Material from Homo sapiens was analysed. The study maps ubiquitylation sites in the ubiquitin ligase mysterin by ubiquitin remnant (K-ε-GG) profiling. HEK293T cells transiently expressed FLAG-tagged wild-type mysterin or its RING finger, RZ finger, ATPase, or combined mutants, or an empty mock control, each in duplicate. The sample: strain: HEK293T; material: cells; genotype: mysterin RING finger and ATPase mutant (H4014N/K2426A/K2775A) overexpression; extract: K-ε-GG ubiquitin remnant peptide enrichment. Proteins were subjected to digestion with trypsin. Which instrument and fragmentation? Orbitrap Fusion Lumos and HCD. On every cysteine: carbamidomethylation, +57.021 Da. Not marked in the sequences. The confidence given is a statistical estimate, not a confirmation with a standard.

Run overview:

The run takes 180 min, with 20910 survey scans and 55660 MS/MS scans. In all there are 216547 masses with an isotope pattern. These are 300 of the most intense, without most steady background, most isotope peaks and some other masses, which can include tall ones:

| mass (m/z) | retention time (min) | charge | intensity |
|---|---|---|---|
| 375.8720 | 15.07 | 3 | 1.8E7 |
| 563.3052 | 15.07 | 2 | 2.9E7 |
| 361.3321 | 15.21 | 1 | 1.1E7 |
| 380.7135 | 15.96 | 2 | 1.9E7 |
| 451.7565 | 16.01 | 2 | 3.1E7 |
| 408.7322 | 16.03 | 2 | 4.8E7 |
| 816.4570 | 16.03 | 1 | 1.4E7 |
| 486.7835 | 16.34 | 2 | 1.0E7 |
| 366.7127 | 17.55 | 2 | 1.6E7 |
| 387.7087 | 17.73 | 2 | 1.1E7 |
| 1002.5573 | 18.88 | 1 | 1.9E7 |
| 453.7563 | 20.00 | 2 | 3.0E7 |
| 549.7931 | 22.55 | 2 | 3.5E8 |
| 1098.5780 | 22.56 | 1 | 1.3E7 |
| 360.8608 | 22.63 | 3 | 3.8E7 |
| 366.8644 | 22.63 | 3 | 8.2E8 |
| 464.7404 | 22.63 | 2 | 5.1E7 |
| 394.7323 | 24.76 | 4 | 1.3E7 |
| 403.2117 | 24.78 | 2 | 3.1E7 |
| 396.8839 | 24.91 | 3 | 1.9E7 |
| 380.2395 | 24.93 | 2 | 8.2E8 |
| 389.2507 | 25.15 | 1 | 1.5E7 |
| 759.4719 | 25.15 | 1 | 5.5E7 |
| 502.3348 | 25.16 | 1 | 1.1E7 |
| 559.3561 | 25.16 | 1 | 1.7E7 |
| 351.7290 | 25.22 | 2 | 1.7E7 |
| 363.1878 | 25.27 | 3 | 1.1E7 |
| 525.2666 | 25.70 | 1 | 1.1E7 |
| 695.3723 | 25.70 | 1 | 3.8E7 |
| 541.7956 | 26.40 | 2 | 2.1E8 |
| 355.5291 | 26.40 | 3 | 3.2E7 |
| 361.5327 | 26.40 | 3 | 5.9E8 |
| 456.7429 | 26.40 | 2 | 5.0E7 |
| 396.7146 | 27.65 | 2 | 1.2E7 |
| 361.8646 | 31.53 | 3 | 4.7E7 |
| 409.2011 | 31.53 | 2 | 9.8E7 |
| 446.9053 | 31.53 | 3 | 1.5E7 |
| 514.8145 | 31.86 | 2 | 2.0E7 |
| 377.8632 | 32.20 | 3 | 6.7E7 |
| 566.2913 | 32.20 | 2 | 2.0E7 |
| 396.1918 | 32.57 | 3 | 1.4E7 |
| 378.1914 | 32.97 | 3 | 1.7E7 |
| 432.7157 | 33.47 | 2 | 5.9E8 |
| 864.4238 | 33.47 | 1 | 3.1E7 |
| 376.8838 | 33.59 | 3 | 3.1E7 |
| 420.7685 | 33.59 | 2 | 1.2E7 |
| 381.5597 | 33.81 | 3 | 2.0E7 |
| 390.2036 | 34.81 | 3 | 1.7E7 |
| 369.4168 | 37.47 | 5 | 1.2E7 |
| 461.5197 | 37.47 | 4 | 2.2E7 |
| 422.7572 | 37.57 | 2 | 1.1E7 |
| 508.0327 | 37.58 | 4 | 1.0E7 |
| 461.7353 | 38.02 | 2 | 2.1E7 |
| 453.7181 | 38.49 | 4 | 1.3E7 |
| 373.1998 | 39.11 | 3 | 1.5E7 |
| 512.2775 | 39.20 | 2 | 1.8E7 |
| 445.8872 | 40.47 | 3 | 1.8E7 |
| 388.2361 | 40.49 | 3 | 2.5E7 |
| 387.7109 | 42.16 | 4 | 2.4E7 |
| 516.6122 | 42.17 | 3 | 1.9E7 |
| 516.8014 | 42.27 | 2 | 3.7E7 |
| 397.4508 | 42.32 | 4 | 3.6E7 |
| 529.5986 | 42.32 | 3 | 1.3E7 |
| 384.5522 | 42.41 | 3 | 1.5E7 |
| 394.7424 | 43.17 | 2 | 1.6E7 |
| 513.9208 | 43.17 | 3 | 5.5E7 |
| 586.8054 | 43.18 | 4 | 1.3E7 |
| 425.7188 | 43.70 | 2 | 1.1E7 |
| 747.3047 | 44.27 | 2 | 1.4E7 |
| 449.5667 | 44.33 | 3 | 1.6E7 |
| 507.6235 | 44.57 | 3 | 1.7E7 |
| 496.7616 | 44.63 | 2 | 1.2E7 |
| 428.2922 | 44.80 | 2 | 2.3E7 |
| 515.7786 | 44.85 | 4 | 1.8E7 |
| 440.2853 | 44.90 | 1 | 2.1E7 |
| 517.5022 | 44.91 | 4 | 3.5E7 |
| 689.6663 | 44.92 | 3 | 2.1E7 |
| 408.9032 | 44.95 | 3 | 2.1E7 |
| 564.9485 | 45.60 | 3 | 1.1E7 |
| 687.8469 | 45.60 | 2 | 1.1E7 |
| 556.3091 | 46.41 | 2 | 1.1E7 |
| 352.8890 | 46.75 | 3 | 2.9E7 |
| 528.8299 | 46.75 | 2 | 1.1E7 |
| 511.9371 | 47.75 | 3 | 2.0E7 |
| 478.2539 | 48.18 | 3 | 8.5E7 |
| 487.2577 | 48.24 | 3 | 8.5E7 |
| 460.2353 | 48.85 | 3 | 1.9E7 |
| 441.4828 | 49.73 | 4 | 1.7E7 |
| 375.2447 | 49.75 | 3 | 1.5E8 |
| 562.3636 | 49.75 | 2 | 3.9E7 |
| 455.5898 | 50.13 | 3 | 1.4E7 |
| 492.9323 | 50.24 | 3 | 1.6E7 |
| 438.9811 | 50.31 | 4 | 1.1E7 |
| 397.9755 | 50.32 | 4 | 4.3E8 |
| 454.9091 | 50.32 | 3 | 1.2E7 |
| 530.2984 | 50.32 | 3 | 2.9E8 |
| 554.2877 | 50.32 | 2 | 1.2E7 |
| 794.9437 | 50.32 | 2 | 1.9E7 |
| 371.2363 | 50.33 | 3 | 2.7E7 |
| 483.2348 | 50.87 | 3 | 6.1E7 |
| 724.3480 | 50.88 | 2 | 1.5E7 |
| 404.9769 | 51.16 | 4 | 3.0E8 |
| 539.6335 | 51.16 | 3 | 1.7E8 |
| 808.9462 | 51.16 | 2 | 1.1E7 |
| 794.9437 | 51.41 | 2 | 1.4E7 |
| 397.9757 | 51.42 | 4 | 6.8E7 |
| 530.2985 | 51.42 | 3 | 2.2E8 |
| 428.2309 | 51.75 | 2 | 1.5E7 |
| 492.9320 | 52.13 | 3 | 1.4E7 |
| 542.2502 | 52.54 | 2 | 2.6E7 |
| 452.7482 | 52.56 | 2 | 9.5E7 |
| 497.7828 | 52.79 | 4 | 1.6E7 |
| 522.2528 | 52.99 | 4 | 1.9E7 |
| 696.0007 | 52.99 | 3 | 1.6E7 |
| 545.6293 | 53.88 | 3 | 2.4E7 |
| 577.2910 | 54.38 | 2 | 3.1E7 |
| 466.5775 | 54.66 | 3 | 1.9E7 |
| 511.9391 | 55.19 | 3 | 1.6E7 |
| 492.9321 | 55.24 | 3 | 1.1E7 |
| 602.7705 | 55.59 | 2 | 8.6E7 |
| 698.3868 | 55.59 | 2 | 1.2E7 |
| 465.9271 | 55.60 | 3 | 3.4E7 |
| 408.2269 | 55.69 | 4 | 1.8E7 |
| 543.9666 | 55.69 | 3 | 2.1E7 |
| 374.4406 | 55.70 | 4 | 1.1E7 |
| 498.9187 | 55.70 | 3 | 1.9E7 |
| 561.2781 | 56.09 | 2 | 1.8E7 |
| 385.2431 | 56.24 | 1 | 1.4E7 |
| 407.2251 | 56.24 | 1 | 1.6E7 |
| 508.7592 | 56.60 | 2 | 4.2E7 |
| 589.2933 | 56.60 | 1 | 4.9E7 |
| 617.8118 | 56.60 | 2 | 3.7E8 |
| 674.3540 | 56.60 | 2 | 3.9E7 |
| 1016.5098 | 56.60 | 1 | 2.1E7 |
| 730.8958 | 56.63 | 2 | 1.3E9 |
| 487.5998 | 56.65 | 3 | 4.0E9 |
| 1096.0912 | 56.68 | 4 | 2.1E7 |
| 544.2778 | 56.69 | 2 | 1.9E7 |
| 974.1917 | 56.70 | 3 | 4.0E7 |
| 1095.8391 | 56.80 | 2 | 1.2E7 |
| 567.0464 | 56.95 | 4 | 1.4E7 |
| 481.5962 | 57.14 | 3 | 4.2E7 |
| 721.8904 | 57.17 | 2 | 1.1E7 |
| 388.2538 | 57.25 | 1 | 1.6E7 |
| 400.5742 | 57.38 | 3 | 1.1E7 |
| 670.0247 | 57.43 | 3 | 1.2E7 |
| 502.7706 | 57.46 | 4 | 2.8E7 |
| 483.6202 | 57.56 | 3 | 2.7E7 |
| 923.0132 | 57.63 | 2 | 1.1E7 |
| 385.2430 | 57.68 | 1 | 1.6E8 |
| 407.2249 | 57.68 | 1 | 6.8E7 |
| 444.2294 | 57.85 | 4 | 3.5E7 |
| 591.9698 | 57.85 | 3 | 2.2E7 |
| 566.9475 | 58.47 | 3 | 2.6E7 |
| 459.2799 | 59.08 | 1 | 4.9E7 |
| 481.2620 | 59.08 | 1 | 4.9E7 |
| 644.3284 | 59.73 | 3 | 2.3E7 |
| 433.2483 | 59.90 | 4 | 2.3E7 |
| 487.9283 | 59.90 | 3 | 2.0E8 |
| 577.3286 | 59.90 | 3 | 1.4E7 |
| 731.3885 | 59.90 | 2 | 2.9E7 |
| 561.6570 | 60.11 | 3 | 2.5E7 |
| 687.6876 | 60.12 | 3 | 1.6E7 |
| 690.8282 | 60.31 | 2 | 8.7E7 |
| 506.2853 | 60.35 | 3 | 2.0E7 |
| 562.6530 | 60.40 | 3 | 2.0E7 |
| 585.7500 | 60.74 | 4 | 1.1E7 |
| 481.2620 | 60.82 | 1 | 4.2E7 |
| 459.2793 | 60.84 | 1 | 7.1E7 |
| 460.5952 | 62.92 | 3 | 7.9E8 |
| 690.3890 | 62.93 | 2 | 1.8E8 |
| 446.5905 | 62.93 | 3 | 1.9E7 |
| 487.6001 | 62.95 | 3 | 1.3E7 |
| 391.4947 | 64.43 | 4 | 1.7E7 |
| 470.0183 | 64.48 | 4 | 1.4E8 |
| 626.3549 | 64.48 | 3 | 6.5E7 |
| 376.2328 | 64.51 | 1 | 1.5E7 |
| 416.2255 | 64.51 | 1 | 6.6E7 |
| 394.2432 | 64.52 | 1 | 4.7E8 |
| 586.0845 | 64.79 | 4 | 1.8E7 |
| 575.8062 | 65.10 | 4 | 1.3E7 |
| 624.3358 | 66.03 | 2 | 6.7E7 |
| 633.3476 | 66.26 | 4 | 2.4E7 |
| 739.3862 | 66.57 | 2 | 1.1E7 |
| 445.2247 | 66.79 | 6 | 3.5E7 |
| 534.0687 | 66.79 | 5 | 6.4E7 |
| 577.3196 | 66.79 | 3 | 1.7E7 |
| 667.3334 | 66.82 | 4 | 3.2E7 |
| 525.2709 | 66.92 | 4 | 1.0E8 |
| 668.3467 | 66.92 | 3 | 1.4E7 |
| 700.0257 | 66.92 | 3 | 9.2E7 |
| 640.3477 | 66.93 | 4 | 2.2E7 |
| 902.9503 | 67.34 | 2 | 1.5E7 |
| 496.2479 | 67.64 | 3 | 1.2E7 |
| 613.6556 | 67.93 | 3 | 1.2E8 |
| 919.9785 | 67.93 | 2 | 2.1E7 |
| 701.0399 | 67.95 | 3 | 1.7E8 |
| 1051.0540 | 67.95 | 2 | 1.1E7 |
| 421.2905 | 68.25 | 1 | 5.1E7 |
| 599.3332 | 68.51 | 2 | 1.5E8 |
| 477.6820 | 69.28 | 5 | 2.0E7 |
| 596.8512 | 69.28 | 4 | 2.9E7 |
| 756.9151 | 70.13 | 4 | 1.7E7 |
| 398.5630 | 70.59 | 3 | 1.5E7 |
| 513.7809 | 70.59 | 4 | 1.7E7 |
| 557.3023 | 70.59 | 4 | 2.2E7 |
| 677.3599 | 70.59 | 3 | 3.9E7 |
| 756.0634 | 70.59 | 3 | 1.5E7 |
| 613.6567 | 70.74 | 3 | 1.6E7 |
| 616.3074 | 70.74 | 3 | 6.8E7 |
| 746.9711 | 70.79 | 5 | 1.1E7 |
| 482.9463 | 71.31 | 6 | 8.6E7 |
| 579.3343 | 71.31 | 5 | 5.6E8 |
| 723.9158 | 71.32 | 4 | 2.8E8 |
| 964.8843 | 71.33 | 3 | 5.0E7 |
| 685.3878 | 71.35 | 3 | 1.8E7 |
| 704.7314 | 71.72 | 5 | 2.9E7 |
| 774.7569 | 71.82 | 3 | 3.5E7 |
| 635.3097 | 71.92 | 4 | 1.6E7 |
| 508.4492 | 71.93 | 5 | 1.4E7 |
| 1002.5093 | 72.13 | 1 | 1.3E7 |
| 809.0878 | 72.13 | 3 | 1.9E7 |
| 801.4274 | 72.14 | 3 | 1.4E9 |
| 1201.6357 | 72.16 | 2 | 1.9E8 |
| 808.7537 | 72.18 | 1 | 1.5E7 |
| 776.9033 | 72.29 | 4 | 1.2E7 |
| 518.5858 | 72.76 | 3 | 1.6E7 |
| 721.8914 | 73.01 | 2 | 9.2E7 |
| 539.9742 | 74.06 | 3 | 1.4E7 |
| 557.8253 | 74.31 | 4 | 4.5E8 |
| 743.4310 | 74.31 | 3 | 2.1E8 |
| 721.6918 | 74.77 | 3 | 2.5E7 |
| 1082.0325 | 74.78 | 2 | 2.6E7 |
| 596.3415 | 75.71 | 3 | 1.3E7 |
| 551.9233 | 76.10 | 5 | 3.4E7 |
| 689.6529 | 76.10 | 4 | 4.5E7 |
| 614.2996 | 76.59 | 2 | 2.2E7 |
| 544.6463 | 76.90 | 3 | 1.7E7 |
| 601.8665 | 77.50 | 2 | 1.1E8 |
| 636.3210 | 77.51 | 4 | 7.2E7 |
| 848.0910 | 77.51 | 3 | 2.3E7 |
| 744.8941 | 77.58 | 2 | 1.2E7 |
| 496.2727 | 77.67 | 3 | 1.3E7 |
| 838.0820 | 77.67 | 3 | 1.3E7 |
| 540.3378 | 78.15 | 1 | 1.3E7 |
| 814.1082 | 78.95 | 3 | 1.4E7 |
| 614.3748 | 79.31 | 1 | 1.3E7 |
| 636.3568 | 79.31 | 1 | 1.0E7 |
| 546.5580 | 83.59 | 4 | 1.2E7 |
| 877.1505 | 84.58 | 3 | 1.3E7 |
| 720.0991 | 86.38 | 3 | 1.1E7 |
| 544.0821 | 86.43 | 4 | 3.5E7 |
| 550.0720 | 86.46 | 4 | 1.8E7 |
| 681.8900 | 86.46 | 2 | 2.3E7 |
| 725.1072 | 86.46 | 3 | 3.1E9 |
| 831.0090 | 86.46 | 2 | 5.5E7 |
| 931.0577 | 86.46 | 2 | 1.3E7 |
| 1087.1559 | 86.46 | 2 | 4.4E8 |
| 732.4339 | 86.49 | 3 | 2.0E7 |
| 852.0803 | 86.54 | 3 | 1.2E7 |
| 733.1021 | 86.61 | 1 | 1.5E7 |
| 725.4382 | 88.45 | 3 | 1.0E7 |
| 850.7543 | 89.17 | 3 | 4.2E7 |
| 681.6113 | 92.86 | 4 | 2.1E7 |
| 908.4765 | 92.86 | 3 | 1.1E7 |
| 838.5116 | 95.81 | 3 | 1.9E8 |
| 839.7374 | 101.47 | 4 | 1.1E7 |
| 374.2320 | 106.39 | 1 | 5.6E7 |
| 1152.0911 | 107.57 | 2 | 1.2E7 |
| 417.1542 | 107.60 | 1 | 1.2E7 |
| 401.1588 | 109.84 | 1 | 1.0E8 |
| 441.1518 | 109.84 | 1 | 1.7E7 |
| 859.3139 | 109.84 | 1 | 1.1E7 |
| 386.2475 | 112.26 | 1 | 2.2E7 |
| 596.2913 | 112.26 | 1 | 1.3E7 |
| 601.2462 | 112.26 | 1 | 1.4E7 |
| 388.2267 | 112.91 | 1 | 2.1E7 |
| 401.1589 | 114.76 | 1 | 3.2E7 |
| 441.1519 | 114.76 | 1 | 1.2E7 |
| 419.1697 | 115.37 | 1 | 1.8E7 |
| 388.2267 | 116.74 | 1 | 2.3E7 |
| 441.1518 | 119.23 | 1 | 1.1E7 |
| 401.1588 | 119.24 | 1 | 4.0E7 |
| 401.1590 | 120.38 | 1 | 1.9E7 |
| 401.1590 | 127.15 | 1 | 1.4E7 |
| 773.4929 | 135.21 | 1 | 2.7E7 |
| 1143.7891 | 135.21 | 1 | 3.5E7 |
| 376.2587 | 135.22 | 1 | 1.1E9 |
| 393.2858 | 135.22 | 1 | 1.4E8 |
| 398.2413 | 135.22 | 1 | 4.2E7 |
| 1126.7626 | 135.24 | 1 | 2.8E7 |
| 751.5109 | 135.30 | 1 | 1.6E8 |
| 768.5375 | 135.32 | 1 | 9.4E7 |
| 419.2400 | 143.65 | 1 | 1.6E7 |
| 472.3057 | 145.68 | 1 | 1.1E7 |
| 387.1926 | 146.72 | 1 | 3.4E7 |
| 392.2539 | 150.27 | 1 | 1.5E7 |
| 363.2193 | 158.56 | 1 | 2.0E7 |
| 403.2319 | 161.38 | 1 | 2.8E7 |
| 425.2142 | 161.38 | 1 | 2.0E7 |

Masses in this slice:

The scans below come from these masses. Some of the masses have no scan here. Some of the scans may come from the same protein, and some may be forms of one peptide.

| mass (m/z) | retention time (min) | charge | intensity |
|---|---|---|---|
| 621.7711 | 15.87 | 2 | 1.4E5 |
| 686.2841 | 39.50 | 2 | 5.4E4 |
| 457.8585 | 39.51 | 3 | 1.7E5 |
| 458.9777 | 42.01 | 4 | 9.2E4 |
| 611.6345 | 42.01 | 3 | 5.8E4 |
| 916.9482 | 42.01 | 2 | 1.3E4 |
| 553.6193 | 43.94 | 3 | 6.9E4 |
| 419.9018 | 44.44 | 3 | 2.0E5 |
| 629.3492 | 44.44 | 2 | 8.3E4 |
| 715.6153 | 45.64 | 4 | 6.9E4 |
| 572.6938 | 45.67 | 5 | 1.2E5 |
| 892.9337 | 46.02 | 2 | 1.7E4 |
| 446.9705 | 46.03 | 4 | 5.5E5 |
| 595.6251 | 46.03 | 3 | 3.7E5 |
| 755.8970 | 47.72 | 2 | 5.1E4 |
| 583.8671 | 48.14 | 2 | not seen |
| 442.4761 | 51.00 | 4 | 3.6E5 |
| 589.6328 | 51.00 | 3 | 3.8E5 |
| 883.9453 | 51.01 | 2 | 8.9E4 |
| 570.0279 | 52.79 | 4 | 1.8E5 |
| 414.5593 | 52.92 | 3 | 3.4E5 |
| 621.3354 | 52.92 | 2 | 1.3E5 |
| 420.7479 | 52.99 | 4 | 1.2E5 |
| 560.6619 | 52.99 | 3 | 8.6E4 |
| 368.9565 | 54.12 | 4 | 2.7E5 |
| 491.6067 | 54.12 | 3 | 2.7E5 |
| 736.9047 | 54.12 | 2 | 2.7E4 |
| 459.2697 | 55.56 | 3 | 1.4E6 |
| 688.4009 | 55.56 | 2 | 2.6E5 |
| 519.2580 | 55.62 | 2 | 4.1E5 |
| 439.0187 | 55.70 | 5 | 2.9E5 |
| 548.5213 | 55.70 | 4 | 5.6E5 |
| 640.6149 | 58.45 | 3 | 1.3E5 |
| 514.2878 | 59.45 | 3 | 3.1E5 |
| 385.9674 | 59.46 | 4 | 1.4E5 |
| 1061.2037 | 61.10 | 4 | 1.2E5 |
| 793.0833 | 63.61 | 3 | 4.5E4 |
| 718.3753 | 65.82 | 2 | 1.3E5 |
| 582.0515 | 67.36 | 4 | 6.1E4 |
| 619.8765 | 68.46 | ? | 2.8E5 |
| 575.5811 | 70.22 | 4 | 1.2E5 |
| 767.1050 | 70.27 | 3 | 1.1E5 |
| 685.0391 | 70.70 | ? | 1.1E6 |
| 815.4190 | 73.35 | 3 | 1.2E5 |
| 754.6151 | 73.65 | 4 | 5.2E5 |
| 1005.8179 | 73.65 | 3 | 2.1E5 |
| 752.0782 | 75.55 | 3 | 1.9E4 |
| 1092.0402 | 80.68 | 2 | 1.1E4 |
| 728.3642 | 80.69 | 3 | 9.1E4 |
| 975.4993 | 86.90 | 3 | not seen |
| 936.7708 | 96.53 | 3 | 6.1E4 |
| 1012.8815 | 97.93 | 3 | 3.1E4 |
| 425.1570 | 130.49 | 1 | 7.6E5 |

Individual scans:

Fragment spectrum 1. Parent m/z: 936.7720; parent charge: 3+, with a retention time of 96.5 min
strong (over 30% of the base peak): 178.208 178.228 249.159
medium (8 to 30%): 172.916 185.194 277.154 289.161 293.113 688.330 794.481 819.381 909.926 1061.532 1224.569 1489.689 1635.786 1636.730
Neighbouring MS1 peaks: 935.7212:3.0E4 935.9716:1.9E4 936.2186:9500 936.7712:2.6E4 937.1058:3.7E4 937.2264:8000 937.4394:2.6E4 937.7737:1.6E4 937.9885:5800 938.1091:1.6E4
Explained peaks:
y2 289.161
y6 688.330
y7 819.381
y8 1061.532
y9 1224.569
y12 1635.786
b2 277.154
a2 249.159
YE internal 293.113
Candidate: YLYEEYLQAFTYYK(gg)MGNLDNR [probable, 90%]

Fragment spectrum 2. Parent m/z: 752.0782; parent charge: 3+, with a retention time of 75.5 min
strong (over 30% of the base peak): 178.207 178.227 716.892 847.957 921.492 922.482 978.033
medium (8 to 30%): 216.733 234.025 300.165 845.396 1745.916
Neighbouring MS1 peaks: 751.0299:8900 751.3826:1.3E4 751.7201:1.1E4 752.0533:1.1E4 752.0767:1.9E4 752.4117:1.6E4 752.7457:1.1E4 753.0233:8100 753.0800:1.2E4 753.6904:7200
Explained peaks:
y12^2+ 716.892
y14^2+ 847.957
y15^2+ 921.492
y16^2+ 978.033
b2 300.165
Candidate: GK(gg)LFYVPQRPYMTLGTLR [possible, 60%]

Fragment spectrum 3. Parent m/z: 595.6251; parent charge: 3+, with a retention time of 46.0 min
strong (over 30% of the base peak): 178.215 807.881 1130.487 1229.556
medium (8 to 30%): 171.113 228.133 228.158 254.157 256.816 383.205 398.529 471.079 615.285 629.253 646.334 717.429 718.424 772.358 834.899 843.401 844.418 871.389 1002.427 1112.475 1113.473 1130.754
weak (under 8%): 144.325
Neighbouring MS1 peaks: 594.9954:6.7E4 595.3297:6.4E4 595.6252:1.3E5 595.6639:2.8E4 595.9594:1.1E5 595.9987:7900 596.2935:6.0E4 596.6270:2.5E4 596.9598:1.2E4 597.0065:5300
Explained peaks:
y5 629.253
y6 871.389
y7 1002.427
y8 1130.487
y9 1229.556
y9^2+ 615.285
y12^2+ 772.358
y13^2+ 807.881
y14^2+ 843.401
b2 171.113
y8-18 1112.475
y8-17 1113.473
NI internal 228.133
Candidate: VAASNIVQMK(gg)DDHDK [confident, 99%]

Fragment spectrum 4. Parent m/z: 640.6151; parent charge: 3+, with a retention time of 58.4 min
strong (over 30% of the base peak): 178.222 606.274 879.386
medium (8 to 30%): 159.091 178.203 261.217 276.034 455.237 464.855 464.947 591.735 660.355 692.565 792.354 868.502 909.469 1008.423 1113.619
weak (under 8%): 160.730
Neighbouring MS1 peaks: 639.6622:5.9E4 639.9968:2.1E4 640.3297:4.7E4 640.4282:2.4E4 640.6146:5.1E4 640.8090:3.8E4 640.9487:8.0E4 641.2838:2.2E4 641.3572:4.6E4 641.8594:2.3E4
Explained peaks:
y6 606.274
y7 792.354
y8 879.386
y9 1008.423
imm W 159.091
Candidate: ETK(gg)EYFESWGESGEK [probable, 90%]

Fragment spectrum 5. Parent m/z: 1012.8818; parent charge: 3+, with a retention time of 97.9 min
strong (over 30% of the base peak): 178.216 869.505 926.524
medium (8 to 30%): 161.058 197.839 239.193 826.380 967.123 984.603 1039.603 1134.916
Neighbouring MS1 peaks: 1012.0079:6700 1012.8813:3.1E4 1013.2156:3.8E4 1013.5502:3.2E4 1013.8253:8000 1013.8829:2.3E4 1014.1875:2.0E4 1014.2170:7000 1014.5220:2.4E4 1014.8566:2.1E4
Explained peaks:
y7 869.505
y8 926.524
y9 1039.603
Candidate: LAQTSDVNK(gg)MTPSNIAIVLGPNLLWAR [possible, 60%]

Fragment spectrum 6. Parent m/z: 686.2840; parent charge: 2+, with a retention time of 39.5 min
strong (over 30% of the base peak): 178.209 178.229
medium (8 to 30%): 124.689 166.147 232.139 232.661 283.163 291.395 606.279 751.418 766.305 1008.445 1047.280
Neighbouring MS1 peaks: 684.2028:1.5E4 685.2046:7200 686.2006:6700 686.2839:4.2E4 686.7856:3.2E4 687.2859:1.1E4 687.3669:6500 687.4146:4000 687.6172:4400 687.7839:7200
Explained peaks:
y2 232.139
y5 606.279
y6 766.305
y7 1008.445
Candidate: ESM(ox)K(gg)CGMWGR [probable, 90%]

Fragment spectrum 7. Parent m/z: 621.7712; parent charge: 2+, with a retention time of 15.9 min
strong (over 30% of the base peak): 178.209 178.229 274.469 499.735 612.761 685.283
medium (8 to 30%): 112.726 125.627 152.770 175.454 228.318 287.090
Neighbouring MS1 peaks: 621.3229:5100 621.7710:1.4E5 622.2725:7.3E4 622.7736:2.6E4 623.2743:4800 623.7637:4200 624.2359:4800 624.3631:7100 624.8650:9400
Explained peaks:
y5 685.283
y7^2+ 499.735
prec-18^2+ 612.761
Candidate: EDAK(gg)EDHER [likely, 65%]

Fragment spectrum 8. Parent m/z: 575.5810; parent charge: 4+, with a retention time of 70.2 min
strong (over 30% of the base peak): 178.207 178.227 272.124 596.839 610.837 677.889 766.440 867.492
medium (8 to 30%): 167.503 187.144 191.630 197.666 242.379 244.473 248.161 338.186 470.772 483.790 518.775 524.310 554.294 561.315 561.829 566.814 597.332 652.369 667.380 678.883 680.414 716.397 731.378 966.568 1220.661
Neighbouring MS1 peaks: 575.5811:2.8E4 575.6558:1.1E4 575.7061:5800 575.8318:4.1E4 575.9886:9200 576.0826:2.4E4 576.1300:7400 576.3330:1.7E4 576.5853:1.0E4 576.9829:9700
Explained peaks:
y2 248.161
y4 524.310
y5 766.440
y6 867.492
y7 966.568
y7^2+ 483.790
b3 338.186
b10^2+ 518.775
b12 1220.661
b12^2+ 610.837
b13^2+ 667.380
b11-17^2+ 566.814
PSS internal 272.124
Candidate: LSHLKPSSEGLAIVTK(gg)YITK [probable, 90%]

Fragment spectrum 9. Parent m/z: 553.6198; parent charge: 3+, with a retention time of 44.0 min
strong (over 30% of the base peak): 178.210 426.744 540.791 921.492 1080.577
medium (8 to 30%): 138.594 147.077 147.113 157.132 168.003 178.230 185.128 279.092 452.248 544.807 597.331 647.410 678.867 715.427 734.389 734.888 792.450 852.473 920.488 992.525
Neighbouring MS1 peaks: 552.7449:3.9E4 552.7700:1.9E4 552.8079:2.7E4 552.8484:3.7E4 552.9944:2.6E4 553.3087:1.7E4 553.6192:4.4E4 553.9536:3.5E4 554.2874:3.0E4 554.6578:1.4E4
Explained peaks:
y5 715.427
y6 852.473
y6^2+ 426.744
y8 1080.577
y8^2+ 540.791
y9^2+ 597.331
y10^2+ 678.867
y11-17^2+ 734.389
a2 147.077
y11-17^2+ isotope 734.888
Candidate: SSQYIPMHGK(gg)QIR [probable, 90%]

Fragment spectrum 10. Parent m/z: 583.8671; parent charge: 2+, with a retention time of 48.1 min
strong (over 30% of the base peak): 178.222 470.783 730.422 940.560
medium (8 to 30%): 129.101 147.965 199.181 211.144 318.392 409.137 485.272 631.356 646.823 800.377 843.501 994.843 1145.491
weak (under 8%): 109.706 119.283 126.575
Explained peaks: nothing assigned
Candidate: unidentified

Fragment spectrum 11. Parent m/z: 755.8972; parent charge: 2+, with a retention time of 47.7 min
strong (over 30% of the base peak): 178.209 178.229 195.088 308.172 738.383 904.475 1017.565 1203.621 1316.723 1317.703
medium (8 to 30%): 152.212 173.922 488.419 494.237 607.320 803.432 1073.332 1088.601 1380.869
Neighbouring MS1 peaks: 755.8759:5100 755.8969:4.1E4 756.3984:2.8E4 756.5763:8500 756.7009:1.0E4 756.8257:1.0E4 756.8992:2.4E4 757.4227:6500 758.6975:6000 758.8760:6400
Explained peaks:
y6 803.432
y7 904.475
y8 1017.565
y9 1088.601
y10 1203.621
y11 1316.723
b2 195.088
b3 308.172
b5 494.237
b6 607.320
Candidate: GHLDALTADVK(gg)EK [likely, 80%]; or GHLDALTADVKEK(gg) [unlikely, 15%]
Same sequence; the site is what is uncertain.

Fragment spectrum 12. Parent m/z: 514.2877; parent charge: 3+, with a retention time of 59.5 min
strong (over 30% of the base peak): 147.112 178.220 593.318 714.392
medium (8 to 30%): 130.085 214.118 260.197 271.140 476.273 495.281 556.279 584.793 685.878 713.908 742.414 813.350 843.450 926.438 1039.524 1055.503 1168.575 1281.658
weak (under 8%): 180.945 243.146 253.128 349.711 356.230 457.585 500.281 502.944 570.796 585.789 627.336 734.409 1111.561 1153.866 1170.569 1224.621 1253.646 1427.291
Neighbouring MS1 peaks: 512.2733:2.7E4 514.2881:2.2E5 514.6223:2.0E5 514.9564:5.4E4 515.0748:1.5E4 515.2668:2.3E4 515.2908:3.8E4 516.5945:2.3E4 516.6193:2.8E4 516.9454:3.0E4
Explained peaks:
y1 147.112
y2 260.197
y7 843.450
y8^2+ 500.281
y9^2+ 593.318
y10^2+ 714.392
b2 356.230
b4^2+ 349.711
b7 1039.524
b8 1168.575
b8^2+ 584.793
b9 1281.658
y1-17 130.085
Candidate: LK(gg)WRPDEEILK [confident, 99%]

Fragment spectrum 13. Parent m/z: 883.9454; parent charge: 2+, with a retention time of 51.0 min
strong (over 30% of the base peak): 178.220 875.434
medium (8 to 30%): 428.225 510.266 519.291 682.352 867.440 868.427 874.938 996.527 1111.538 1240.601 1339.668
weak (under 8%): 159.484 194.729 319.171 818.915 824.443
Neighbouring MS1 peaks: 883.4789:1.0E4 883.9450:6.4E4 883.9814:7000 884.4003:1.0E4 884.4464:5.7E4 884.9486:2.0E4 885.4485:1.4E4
Explained peaks:
y3 319.171
y5 519.291
y6 682.352
y7 868.427
y8 996.527
y9 1111.538
y10 1240.601
y11 1339.668
b3 428.225
b4-17 510.266
prec-18^2+ 874.938
prec-17^2+ 875.434
Candidate: QGK(gg)VEDKWYSLSGR [confident, 99%]

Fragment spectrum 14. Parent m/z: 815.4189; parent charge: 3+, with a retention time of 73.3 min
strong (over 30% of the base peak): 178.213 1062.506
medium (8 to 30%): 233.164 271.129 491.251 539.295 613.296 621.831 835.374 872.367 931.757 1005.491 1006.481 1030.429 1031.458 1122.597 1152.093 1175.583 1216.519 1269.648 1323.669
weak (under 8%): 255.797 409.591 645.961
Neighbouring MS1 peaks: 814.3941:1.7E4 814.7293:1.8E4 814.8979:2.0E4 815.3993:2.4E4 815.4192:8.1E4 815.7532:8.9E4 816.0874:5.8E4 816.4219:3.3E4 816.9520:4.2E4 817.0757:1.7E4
Explained peaks:
y4 491.251
y7 835.374
y9 1005.491
y10 1062.506
y11 1175.583
y20^2+ 1152.093
b2 271.129
b5 613.296
b9 1122.597
b10 1269.648
Candidate: (ac)-VEADRPGK(gg)LFIGGLNTETNEK [probable, 90%]

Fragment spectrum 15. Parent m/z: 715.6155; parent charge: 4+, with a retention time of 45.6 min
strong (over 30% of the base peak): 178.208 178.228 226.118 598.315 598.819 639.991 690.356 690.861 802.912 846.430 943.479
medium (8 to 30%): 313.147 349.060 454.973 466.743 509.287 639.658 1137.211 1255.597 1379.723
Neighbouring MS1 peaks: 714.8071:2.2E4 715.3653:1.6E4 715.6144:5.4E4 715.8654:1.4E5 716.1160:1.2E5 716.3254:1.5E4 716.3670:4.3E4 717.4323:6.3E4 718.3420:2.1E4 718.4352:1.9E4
Explained peaks:
y4 509.287
y10^2+ 598.315
y12^2+ 690.356
y14^2+ 802.912
y15^2+ 846.430
y17^3+ 639.658
b8 943.479
PQ internal 226.118
y10^2+ isotope 598.819
y17^3+ isotope 639.991
y12^2+ isotope 690.861
Candidate: AVK(gg)DTLSNPQSPQPSPYNSPKPQHK [probable, 90%]

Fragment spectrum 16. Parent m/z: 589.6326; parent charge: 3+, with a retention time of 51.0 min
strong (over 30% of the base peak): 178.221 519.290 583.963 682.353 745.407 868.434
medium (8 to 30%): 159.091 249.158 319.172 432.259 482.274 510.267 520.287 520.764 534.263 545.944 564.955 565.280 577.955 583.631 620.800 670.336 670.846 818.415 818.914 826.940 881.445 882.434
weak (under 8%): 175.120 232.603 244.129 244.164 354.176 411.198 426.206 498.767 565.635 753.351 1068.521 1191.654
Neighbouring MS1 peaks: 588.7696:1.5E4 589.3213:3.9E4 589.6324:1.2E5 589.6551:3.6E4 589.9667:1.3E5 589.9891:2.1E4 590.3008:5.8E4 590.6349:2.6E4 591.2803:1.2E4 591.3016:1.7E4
Same neutral mass as scan 13, at another charge and at about the same time. Recurring here: scan 13's y3, y5, y6 and y7.
Explained peaks:
y1 175.120
y3 319.172
y4 432.259
y5 519.290
y6 682.353
y7 868.434
y8^2+ 498.767
y10^2+ 620.800
y11^2+ 670.336
y7-17^2+ 426.206
b3-17 411.198
b4-17 510.267
b6-18 753.351
b7-18 881.445
b7-17 882.434
b8-17 1068.521
b8-18^2+ 534.263
prec-18^3+ 583.631
prec-17^3+ 583.963
DK internal 244.129
KWYS internal 565.280
imm W 159.091
Candidate: QGK(gg)VEDKWYSLSGR [confident, 99%]

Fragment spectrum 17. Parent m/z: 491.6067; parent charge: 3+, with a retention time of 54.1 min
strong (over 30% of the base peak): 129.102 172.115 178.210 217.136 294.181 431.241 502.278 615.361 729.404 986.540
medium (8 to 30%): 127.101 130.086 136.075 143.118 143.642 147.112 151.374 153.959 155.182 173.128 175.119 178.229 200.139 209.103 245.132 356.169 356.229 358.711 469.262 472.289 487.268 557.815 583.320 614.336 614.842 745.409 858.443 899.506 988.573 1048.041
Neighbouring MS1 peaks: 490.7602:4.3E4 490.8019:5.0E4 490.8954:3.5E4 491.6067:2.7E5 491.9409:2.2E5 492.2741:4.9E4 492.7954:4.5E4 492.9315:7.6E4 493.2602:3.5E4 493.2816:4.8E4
Explained peaks:
y1 147.112
y2 294.181
y3 431.241
y4 502.278
y5 615.361
y6 729.404
y8 899.506
y9 986.540
y10^2+ 614.842
b2 245.132
b3 487.268
b7 858.443
y1-18 129.102
y1-17 130.086
b3-18 469.262
a2 217.136
AH internal 209.103
AHF internal 356.169
LK(gg) internal 356.229
Candidate: MLK(gg)SGLNIAHFK [confident, 99%]

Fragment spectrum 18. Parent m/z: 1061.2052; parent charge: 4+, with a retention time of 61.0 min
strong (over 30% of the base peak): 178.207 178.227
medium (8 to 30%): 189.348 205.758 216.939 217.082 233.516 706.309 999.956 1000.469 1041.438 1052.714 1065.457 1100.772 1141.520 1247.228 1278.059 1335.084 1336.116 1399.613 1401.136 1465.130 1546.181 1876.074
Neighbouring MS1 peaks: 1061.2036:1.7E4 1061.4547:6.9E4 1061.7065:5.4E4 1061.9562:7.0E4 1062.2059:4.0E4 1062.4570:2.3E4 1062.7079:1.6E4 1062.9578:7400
Explained peaks:
y8 1041.438
y11^2+ 706.309
y15^2+ 999.956
y21^2+ 1278.059
y22^2+ 1335.084
y23^2+ 1399.613
b2 217.082
Candidate: SETSTSDNTETYQENTSSSGHPTFK(gg)CPLCQESNFTR [possible, 60%]

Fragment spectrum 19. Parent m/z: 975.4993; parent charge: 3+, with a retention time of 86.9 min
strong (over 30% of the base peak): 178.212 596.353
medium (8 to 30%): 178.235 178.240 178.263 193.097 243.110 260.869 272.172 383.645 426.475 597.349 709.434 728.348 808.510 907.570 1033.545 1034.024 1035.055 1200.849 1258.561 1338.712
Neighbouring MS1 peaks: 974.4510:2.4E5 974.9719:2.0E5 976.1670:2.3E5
Explained peaks:
y2 272.172
y6 596.353
y7 709.434
y8 808.510
y9 907.570
y13 1338.712
y18^2+ 1033.545
a2 193.097
Candidate: GYLGPEQLPDCLK(gg)GCDVVVIPAGVPR via the M+1 peak [probable, 90%]

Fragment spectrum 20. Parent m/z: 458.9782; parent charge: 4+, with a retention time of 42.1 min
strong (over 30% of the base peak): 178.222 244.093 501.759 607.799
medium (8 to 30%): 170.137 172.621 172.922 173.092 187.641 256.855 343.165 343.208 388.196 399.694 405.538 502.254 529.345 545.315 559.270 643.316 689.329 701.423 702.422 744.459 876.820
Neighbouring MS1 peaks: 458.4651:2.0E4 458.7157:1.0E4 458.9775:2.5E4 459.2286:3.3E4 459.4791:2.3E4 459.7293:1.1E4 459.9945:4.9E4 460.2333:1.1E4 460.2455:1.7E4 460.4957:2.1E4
Explained peaks:
y3 545.315
y7^2+ 501.759
y8^2+ 559.270
y9^2+ 607.799
y9^3+ 405.538
y10^2+ 689.329
b2 244.093
b3 343.165
y4-17 643.316
Candidate: DQVIYPDGREDQK(gg)R [confident, 99%]

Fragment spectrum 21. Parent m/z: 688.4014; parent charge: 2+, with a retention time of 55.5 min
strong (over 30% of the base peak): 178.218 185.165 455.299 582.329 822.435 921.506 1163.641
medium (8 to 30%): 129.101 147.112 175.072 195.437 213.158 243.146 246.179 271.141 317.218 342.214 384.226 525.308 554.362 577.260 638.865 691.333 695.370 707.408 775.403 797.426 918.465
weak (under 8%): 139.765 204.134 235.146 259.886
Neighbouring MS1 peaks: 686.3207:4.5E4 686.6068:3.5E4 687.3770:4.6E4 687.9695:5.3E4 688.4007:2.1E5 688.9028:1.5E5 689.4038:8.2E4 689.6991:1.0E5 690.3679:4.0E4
Explained peaks:
y1 147.112
y2 246.179
y3 317.218
y7 707.408
y8 822.435
y9 921.506
y10 1163.641
y10^2+ 582.329
y11^2+ 638.865
b2 213.158
b3 455.299
b4 554.362
y1-18 129.101
a2 185.165
K(gg)V internal 342.214
Candidate: VLK(gg)VDGAYVAVK [confident, 99%]

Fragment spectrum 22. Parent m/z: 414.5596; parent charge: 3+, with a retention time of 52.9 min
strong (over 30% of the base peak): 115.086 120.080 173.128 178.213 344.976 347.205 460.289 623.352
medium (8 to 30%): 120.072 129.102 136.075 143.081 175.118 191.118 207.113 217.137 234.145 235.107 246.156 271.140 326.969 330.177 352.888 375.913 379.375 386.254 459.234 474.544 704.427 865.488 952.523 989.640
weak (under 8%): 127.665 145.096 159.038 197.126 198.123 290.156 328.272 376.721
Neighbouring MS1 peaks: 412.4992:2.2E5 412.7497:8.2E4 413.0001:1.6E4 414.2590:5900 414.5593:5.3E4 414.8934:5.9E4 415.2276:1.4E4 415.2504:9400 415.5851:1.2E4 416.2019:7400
Explained peaks:
y1 175.118
y2 246.156
y3 347.205
y4 460.289
y5 623.352
y6 865.488
y7 952.523
b2 143.081
y3-17 330.177
a2 115.086
FS-28 internal 207.113
FS internal 235.107
imm F 120.080
imm Y 136.075
Candidate: AAFSK(gg)YLTAR [confident, 99%]

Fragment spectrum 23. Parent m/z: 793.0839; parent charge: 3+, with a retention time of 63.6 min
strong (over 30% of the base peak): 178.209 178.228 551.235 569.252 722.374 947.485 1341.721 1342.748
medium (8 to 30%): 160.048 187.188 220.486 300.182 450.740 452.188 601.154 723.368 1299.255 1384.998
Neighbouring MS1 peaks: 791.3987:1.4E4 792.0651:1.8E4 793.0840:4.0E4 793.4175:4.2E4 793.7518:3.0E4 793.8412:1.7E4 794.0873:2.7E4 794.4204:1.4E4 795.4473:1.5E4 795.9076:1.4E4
Explained peaks:
y6 722.374
y8 947.485
y12 1341.721
b5 569.252
b5-18 551.235
Candidate: HMNSVPQK(gg)PALIPQPTFTEK [possible, 60%]

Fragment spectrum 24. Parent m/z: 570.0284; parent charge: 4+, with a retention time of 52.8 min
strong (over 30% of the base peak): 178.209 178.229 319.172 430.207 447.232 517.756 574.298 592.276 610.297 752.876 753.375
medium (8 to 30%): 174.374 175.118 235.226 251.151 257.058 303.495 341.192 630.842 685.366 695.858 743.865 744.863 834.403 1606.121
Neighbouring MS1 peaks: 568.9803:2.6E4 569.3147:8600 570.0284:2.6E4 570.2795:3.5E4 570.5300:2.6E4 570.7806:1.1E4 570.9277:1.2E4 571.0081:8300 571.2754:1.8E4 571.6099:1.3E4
Explained peaks:
y1 175.118
y3 319.172
y4 447.232
y5 610.297
b2 251.151
b5^2+ 341.192
b8^2+ 517.756
b9^2+ 574.298
b10^2+ 630.842
b12^2+ 752.876
b13^2+ 834.403
y4-17 430.207
b12-18^2+ 743.865
b12^2+ isotope 753.375
Candidate: HLK(gg)STHSELLEDYYQSGR [confident, 99%]

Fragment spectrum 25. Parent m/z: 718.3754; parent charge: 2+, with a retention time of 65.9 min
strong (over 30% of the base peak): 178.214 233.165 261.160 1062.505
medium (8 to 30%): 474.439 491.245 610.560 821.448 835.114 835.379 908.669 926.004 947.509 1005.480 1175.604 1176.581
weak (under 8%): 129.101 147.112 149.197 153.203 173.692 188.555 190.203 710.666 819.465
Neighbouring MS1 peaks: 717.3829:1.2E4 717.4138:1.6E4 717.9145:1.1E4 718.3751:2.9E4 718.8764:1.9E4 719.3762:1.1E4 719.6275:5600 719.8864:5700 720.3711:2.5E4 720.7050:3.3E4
Compared with scan 14, this peptide measures about 1008.50 Da lighter. Shared peaks include that scan's y4, y7, y9 and y10.
Explained peaks:
y1 147.112
y4 491.245
y7 835.379
y9 1005.480
y10 1062.505
b2 261.160
y1-18 129.101
a2 233.165
Candidate: LFIGGLNTETNEK [confident, 99%]

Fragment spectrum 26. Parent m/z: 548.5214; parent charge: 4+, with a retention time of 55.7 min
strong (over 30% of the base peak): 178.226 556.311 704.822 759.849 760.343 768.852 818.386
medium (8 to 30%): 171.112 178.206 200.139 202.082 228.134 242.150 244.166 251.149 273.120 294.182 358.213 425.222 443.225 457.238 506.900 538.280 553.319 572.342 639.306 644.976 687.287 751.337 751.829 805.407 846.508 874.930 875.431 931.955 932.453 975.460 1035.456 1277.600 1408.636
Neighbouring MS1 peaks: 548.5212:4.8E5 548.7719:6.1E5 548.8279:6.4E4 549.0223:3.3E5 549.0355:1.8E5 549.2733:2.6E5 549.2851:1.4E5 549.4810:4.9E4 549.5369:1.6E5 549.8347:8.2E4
Against scan 3, the neutral mass is about 406.20 Da heavier. Shared peaks include that scan's b2. Shifted by that mass, divided by the ion's charge: that scan's y5 to 1035.456 (y8 here), y6 to 1277.600 (y9 here), y7 to 1408.636 (y10 here), y9^2+ to 818.386 (y12^2+ here), y12^2+ to 975.460 (y15^2+ here).
Explained peaks:
y2 294.182
y3 425.222
y4 553.319
y6 805.407
y8 1035.456
y9 1277.600
y9^2+ 639.306
y10 1408.636
y10^2+ 704.822
y11^2+ 768.852
y12^2+ 818.386
y13^2+ 874.930
y14^2+ 931.955
y15^2+ 975.460
b2 171.112
b3 242.150
b5 443.225
b6 556.311
y11-18^2+ 759.849
y11-17^2+ 760.343
NI-28 internal 200.139
SN internal 202.082
NI internal 228.134
ASN internal 273.120
y13^2+ isotope 875.431
y14^2+ isotope 932.453
Candidate: VAASNIVQMK(gg)DDHDKMFK [confident, 99%]

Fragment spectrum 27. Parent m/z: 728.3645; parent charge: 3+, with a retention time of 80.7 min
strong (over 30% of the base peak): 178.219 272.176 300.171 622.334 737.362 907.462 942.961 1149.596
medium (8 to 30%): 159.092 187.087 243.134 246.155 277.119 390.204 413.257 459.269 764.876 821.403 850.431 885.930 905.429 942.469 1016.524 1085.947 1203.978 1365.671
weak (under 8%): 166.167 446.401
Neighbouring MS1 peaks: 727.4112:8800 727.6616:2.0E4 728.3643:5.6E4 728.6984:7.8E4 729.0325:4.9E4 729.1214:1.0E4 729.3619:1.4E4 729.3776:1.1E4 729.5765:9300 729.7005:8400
Explained peaks:
y2 246.155
y5 459.269
y6 622.334
y7 737.362
y8 850.431
y9 907.462
y10 1149.596
y12 1365.671
y14^2+ 821.403
y15^2+ 885.930
y16^2+ 942.469
b2 300.171
b3 413.257
b7 905.429
a2 272.176
IE internal 243.134
EF internal 277.119
IEF internal 390.204
imm W 159.092
Candidate: LWIEFESEK(gg)GLDYGGVAR [confident, 99%]

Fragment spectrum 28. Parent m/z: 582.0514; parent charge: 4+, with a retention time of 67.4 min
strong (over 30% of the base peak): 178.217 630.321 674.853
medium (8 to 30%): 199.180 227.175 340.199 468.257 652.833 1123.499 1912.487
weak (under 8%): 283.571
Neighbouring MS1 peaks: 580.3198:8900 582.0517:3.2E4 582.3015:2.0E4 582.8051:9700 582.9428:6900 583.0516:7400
Explained peaks:
y5 630.321
b2 227.175
b12^2+ 674.853
a2 199.180
PK(gg)Q internal 468.257
Candidate: IIDKNGIHDLDNISFPK(gg)QGS [possible, 60%]

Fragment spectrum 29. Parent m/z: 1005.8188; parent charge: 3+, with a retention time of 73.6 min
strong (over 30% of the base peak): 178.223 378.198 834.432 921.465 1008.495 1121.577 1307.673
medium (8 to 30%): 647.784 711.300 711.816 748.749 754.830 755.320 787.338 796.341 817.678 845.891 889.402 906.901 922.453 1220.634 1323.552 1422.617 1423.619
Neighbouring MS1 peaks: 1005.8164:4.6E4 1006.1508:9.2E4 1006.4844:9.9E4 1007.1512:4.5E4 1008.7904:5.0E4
Explained peaks:
y4 378.198
y9 834.432
y10 921.465
y11 1008.495
y12 1121.577
y13 1220.634
y14 1307.673
b11^2+ 754.830
b12-18^2+ 796.341
b13-18^2+ 845.891
b14-18^2+ 889.402
Candidate: FCK(gg)YEHDDIVSTVSVLSSGTQAVSGSK [probable, 90%]

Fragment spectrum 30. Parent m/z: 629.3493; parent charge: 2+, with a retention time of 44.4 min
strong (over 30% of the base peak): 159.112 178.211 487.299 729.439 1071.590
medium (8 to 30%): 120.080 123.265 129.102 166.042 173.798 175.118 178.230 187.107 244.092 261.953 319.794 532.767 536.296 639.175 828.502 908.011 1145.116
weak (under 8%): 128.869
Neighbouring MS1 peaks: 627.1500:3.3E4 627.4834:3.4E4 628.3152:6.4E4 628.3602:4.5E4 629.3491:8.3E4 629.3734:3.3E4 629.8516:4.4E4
Explained peaks:
y1 175.118
y4 487.299
y5 729.439
y6 828.502
y8 1071.590
y8^2+ 536.296
b2 187.107
a2 159.112
DQ internal 244.092
Candidate: SVDQVK(gg)AQLR [confident, 99%]

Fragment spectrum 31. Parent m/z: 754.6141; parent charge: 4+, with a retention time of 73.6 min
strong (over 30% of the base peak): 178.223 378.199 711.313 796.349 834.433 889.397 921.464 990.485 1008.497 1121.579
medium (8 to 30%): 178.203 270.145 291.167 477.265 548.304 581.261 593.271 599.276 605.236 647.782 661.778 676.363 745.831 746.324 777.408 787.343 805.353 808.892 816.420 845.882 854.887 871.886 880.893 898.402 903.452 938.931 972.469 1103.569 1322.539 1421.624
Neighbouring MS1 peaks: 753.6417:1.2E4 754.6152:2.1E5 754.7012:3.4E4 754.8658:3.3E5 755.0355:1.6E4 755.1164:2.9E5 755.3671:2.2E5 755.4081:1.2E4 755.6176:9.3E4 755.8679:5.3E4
Same neutral mass as scan 29, at another charge and at about the same time. Shared peaks include that scan's y4, y9, y10, y11 and y12.
Explained peaks:
y3 291.167
y4 378.199
y5 477.265
y6 548.304
y7 676.363
y8 777.408
y9 834.433
y10 921.464
y11 1008.497
y12 1121.579
y25^3+ 903.452
b8^2+ 605.236
b9 1322.539
b9^2+ 661.778
b10 1421.624
b10^2+ 711.313
b12^2+ 805.353
b13^2+ 854.887
b14^2+ 898.402
b14^3+ 599.276
y9-18 816.420
y11-18 990.485
y12-18 1103.569
b12-18^2+ 796.349
b13-18^2+ 845.882
b14-18^2+ 889.397
b15-18^2+ 938.931
Candidate: FCK(gg)YEHDDIVSTVSVLSSGTQAVSGSK [confident, 99%]

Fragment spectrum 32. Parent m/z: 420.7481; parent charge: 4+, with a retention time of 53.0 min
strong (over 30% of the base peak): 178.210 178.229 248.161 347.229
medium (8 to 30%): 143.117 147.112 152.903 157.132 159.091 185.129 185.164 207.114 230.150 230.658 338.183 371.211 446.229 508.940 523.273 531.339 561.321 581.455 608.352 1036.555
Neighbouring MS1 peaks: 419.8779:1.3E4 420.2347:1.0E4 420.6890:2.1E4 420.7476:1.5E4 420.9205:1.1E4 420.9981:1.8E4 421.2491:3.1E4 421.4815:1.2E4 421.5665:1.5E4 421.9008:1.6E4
Compared with scan 8, the neutral mass is about 619.33 Da lighter. The peaks in common include that scan's b3 and y2. Moved by the same mass: scan 8's y5 to 147.112 (y1 here), y7 to 347.229 (y3 here).
Explained peaks:
y1 147.112
y2 248.161
y3 347.229
y4^2+ 230.658
b3 338.183
b10 1036.555
y2-18 230.150
Candidate: LSHLKPSSEGLAIVTK [probable, 90%]

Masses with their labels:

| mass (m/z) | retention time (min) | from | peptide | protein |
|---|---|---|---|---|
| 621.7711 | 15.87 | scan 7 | EDAK(gg)EDHER (uncertain) | NUP107, if the peptide is right |
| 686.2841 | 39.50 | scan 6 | ESM(ox)K(gg)CGMWGR | RO60 |
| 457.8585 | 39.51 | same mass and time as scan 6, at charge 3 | ESM(ox)K(gg)CGMWGR | RO60 |
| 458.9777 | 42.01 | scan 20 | DQVIYPDGREDQK(gg)R | ABCD3 |
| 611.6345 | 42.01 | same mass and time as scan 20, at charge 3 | DQVIYPDGREDQK(gg)R | ABCD3 |
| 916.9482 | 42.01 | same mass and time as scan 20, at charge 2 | DQVIYPDGREDQK(gg)R | ABCD3 |
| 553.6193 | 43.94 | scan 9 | SSQYIPMHGK(gg)QIR | RFWD3 |
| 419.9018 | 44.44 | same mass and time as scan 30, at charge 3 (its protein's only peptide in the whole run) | SVDQVK(gg)AQLR | B4GAT1 (rests on one peptide) |
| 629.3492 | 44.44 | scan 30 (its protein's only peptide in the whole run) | SVDQVK(gg)AQLR | B4GAT1 (rests on one peptide) |
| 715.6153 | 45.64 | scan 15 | AVK(gg)DTLSNPQSPQPSPYNSPKPQHK | NEDD4L |
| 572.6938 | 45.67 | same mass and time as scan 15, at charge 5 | AVK(gg)DTLSNPQSPQPSPYNSPKPQHK | NEDD4L |
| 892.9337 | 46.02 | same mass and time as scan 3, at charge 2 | VAASNIVQMK(gg)DDHDK | PSMB2 |
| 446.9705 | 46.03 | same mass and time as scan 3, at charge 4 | VAASNIVQMK(gg)DDHDK | PSMB2 |
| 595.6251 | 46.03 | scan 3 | VAASNIVQMK(gg)DDHDK | PSMB2 |
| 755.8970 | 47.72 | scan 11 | GHLDALTADVK(gg)EK (site uncertain) | NUP107 |
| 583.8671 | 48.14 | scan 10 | not assigned | - |
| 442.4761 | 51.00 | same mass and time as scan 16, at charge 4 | QGK(gg)VEDKWYSLSGR | TOLLIP |
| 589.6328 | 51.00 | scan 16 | QGK(gg)VEDKWYSLSGR | TOLLIP |
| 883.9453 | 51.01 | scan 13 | QGK(gg)VEDKWYSLSGR | TOLLIP |
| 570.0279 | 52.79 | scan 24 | HLK(gg)STHSELLEDYYQSGR | ABCD3 |
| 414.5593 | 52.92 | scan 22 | AAFSK(gg)YLTAR | ABCD3 |
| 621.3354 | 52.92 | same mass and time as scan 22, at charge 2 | AAFSK(gg)YLTAR | ABCD3 |
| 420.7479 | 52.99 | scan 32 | LSHLKPSSEGLAIVTK | RO60 |
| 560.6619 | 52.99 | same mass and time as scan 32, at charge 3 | LSHLKPSSEGLAIVTK | RO60 |
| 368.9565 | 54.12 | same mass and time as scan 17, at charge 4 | MLK(gg)SGLNIAHFK | CYP51A1 |
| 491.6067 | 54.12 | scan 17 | MLK(gg)SGLNIAHFK | CYP51A1 |
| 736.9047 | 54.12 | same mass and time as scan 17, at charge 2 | MLK(gg)SGLNIAHFK | CYP51A1 |
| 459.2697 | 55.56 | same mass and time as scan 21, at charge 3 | VLK(gg)VDGAYVAVK | UBR5 |
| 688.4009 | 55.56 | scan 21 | VLK(gg)VDGAYVAVK | UBR5 |
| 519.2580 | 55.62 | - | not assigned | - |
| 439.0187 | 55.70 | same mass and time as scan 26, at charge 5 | VAASNIVQMK(gg)DDHDKMFK | PSMB2 |
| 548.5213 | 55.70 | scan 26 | VAASNIVQMK(gg)DDHDKMFK | PSMB2 |
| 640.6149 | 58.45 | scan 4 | ETK(gg)EYFESWGESGEK | CYP51A1 |
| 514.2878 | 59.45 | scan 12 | LK(gg)WRPDEEILK | RO60 |
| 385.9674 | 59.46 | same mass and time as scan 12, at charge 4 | LK(gg)WRPDEEILK | RO60 |
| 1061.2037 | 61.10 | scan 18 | SETSTSDNTETYQENTSSSGHPTFK(gg)CPLCQESNFTR (uncertain) | RNF138, if the peptide is right |
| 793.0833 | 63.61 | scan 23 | HMNSVPQK(gg)PALIPQPTFTEK (uncertain) | NUP107, if the peptide is right |
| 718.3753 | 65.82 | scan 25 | LFIGGLNTETNEK | RBMX (or a close relative) |
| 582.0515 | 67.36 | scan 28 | IIDKNGIHDLDNISFPK(gg)QGS (uncertain) | PSMB2, if the peptide is right |
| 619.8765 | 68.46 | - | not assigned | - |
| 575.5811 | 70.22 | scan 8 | LSHLKPSSEGLAIVTK(gg)YITK | RO60 |
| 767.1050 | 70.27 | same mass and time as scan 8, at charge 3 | LSHLKPSSEGLAIVTK(gg)YITK | RO60 |
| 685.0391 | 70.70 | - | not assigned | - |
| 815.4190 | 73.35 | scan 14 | (ac)-VEADRPGK(gg)LFIGGLNTETNEK | RBMX (or a close relative) |
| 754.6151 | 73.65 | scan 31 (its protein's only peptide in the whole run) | FCK(gg)YEHDDIVSTVSVLSSGTQAVSGSK | WDR77 (rests on one peptide) |
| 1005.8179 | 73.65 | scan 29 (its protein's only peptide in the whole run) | FCK(gg)YEHDDIVSTVSVLSSGTQAVSGSK | WDR77 (rests on one peptide) |
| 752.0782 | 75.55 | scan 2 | GK(gg)LFYVPQRPYMTLGTLR (uncertain) | ABCD3, if the peptide is right |
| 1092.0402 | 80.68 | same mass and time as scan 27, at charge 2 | LWIEFESEK(gg)GLDYGGVAR | NEDD4L |
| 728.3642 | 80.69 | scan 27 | LWIEFESEK(gg)GLDYGGVAR | NEDD4L |
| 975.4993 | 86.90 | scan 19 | GYLGPEQLPDCLK(gg)GCDVVVIPAGVPR via the M+1 peak | MDH2 |
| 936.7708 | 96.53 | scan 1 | YLYEEYLQAFTYYK(gg)MGNLDNR | ABCD3 |
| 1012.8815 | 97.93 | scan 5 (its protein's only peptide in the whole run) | LAQTSDVNK(gg)MTPSNIAIVLGPNLLWAR (uncertain) | ARHGAP17, if the peptide is right (rests on one peptide) |
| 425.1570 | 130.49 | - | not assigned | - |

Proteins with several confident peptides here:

- Scans 1, 20, 22 and 24: 4 peptides of ATP-binding cassette sub-family D member 3 (ABCD3, P28288). These scans cover residues 2-11, 161-181, 345-362 and 521-534 of its 659 residues. Scan 2 may belong here too.
- Scans 3 and 26: 2 peptides of Proteasome subunit beta type-2 (PSMB2, P49721). These scans cover residues 20-37 of its 201 residues. Scan 28 may belong here too.
- Scans 4 and 17: 2 peptides of Lanosterol 14-alpha demethylase (CYP51A1, Q16850). These scans cover residues 164-175 and 184-198 of its 509 residues.
- Scans 6, 8, 12 and 32: 4 peptides of RNA-binding protein RO60 (RO60, P10155). These scans cover residues 137-146, 185-204 and 341-351 of its 538 residues.
- Scans 14 and 25: 2 peptides of RNA-binding motif protein, X chromosome (RBMX, P38159). These scans cover residues 2-22 of its 391 residues. Each could also come from a close relative.
- Scans 15 and 27: 2 peptides of E3 ubiquitin-protein ligase NEDD4-like (NEDD4L, Q96PU5). These scans cover residues 469-493 and 648-665 of its 975 residues.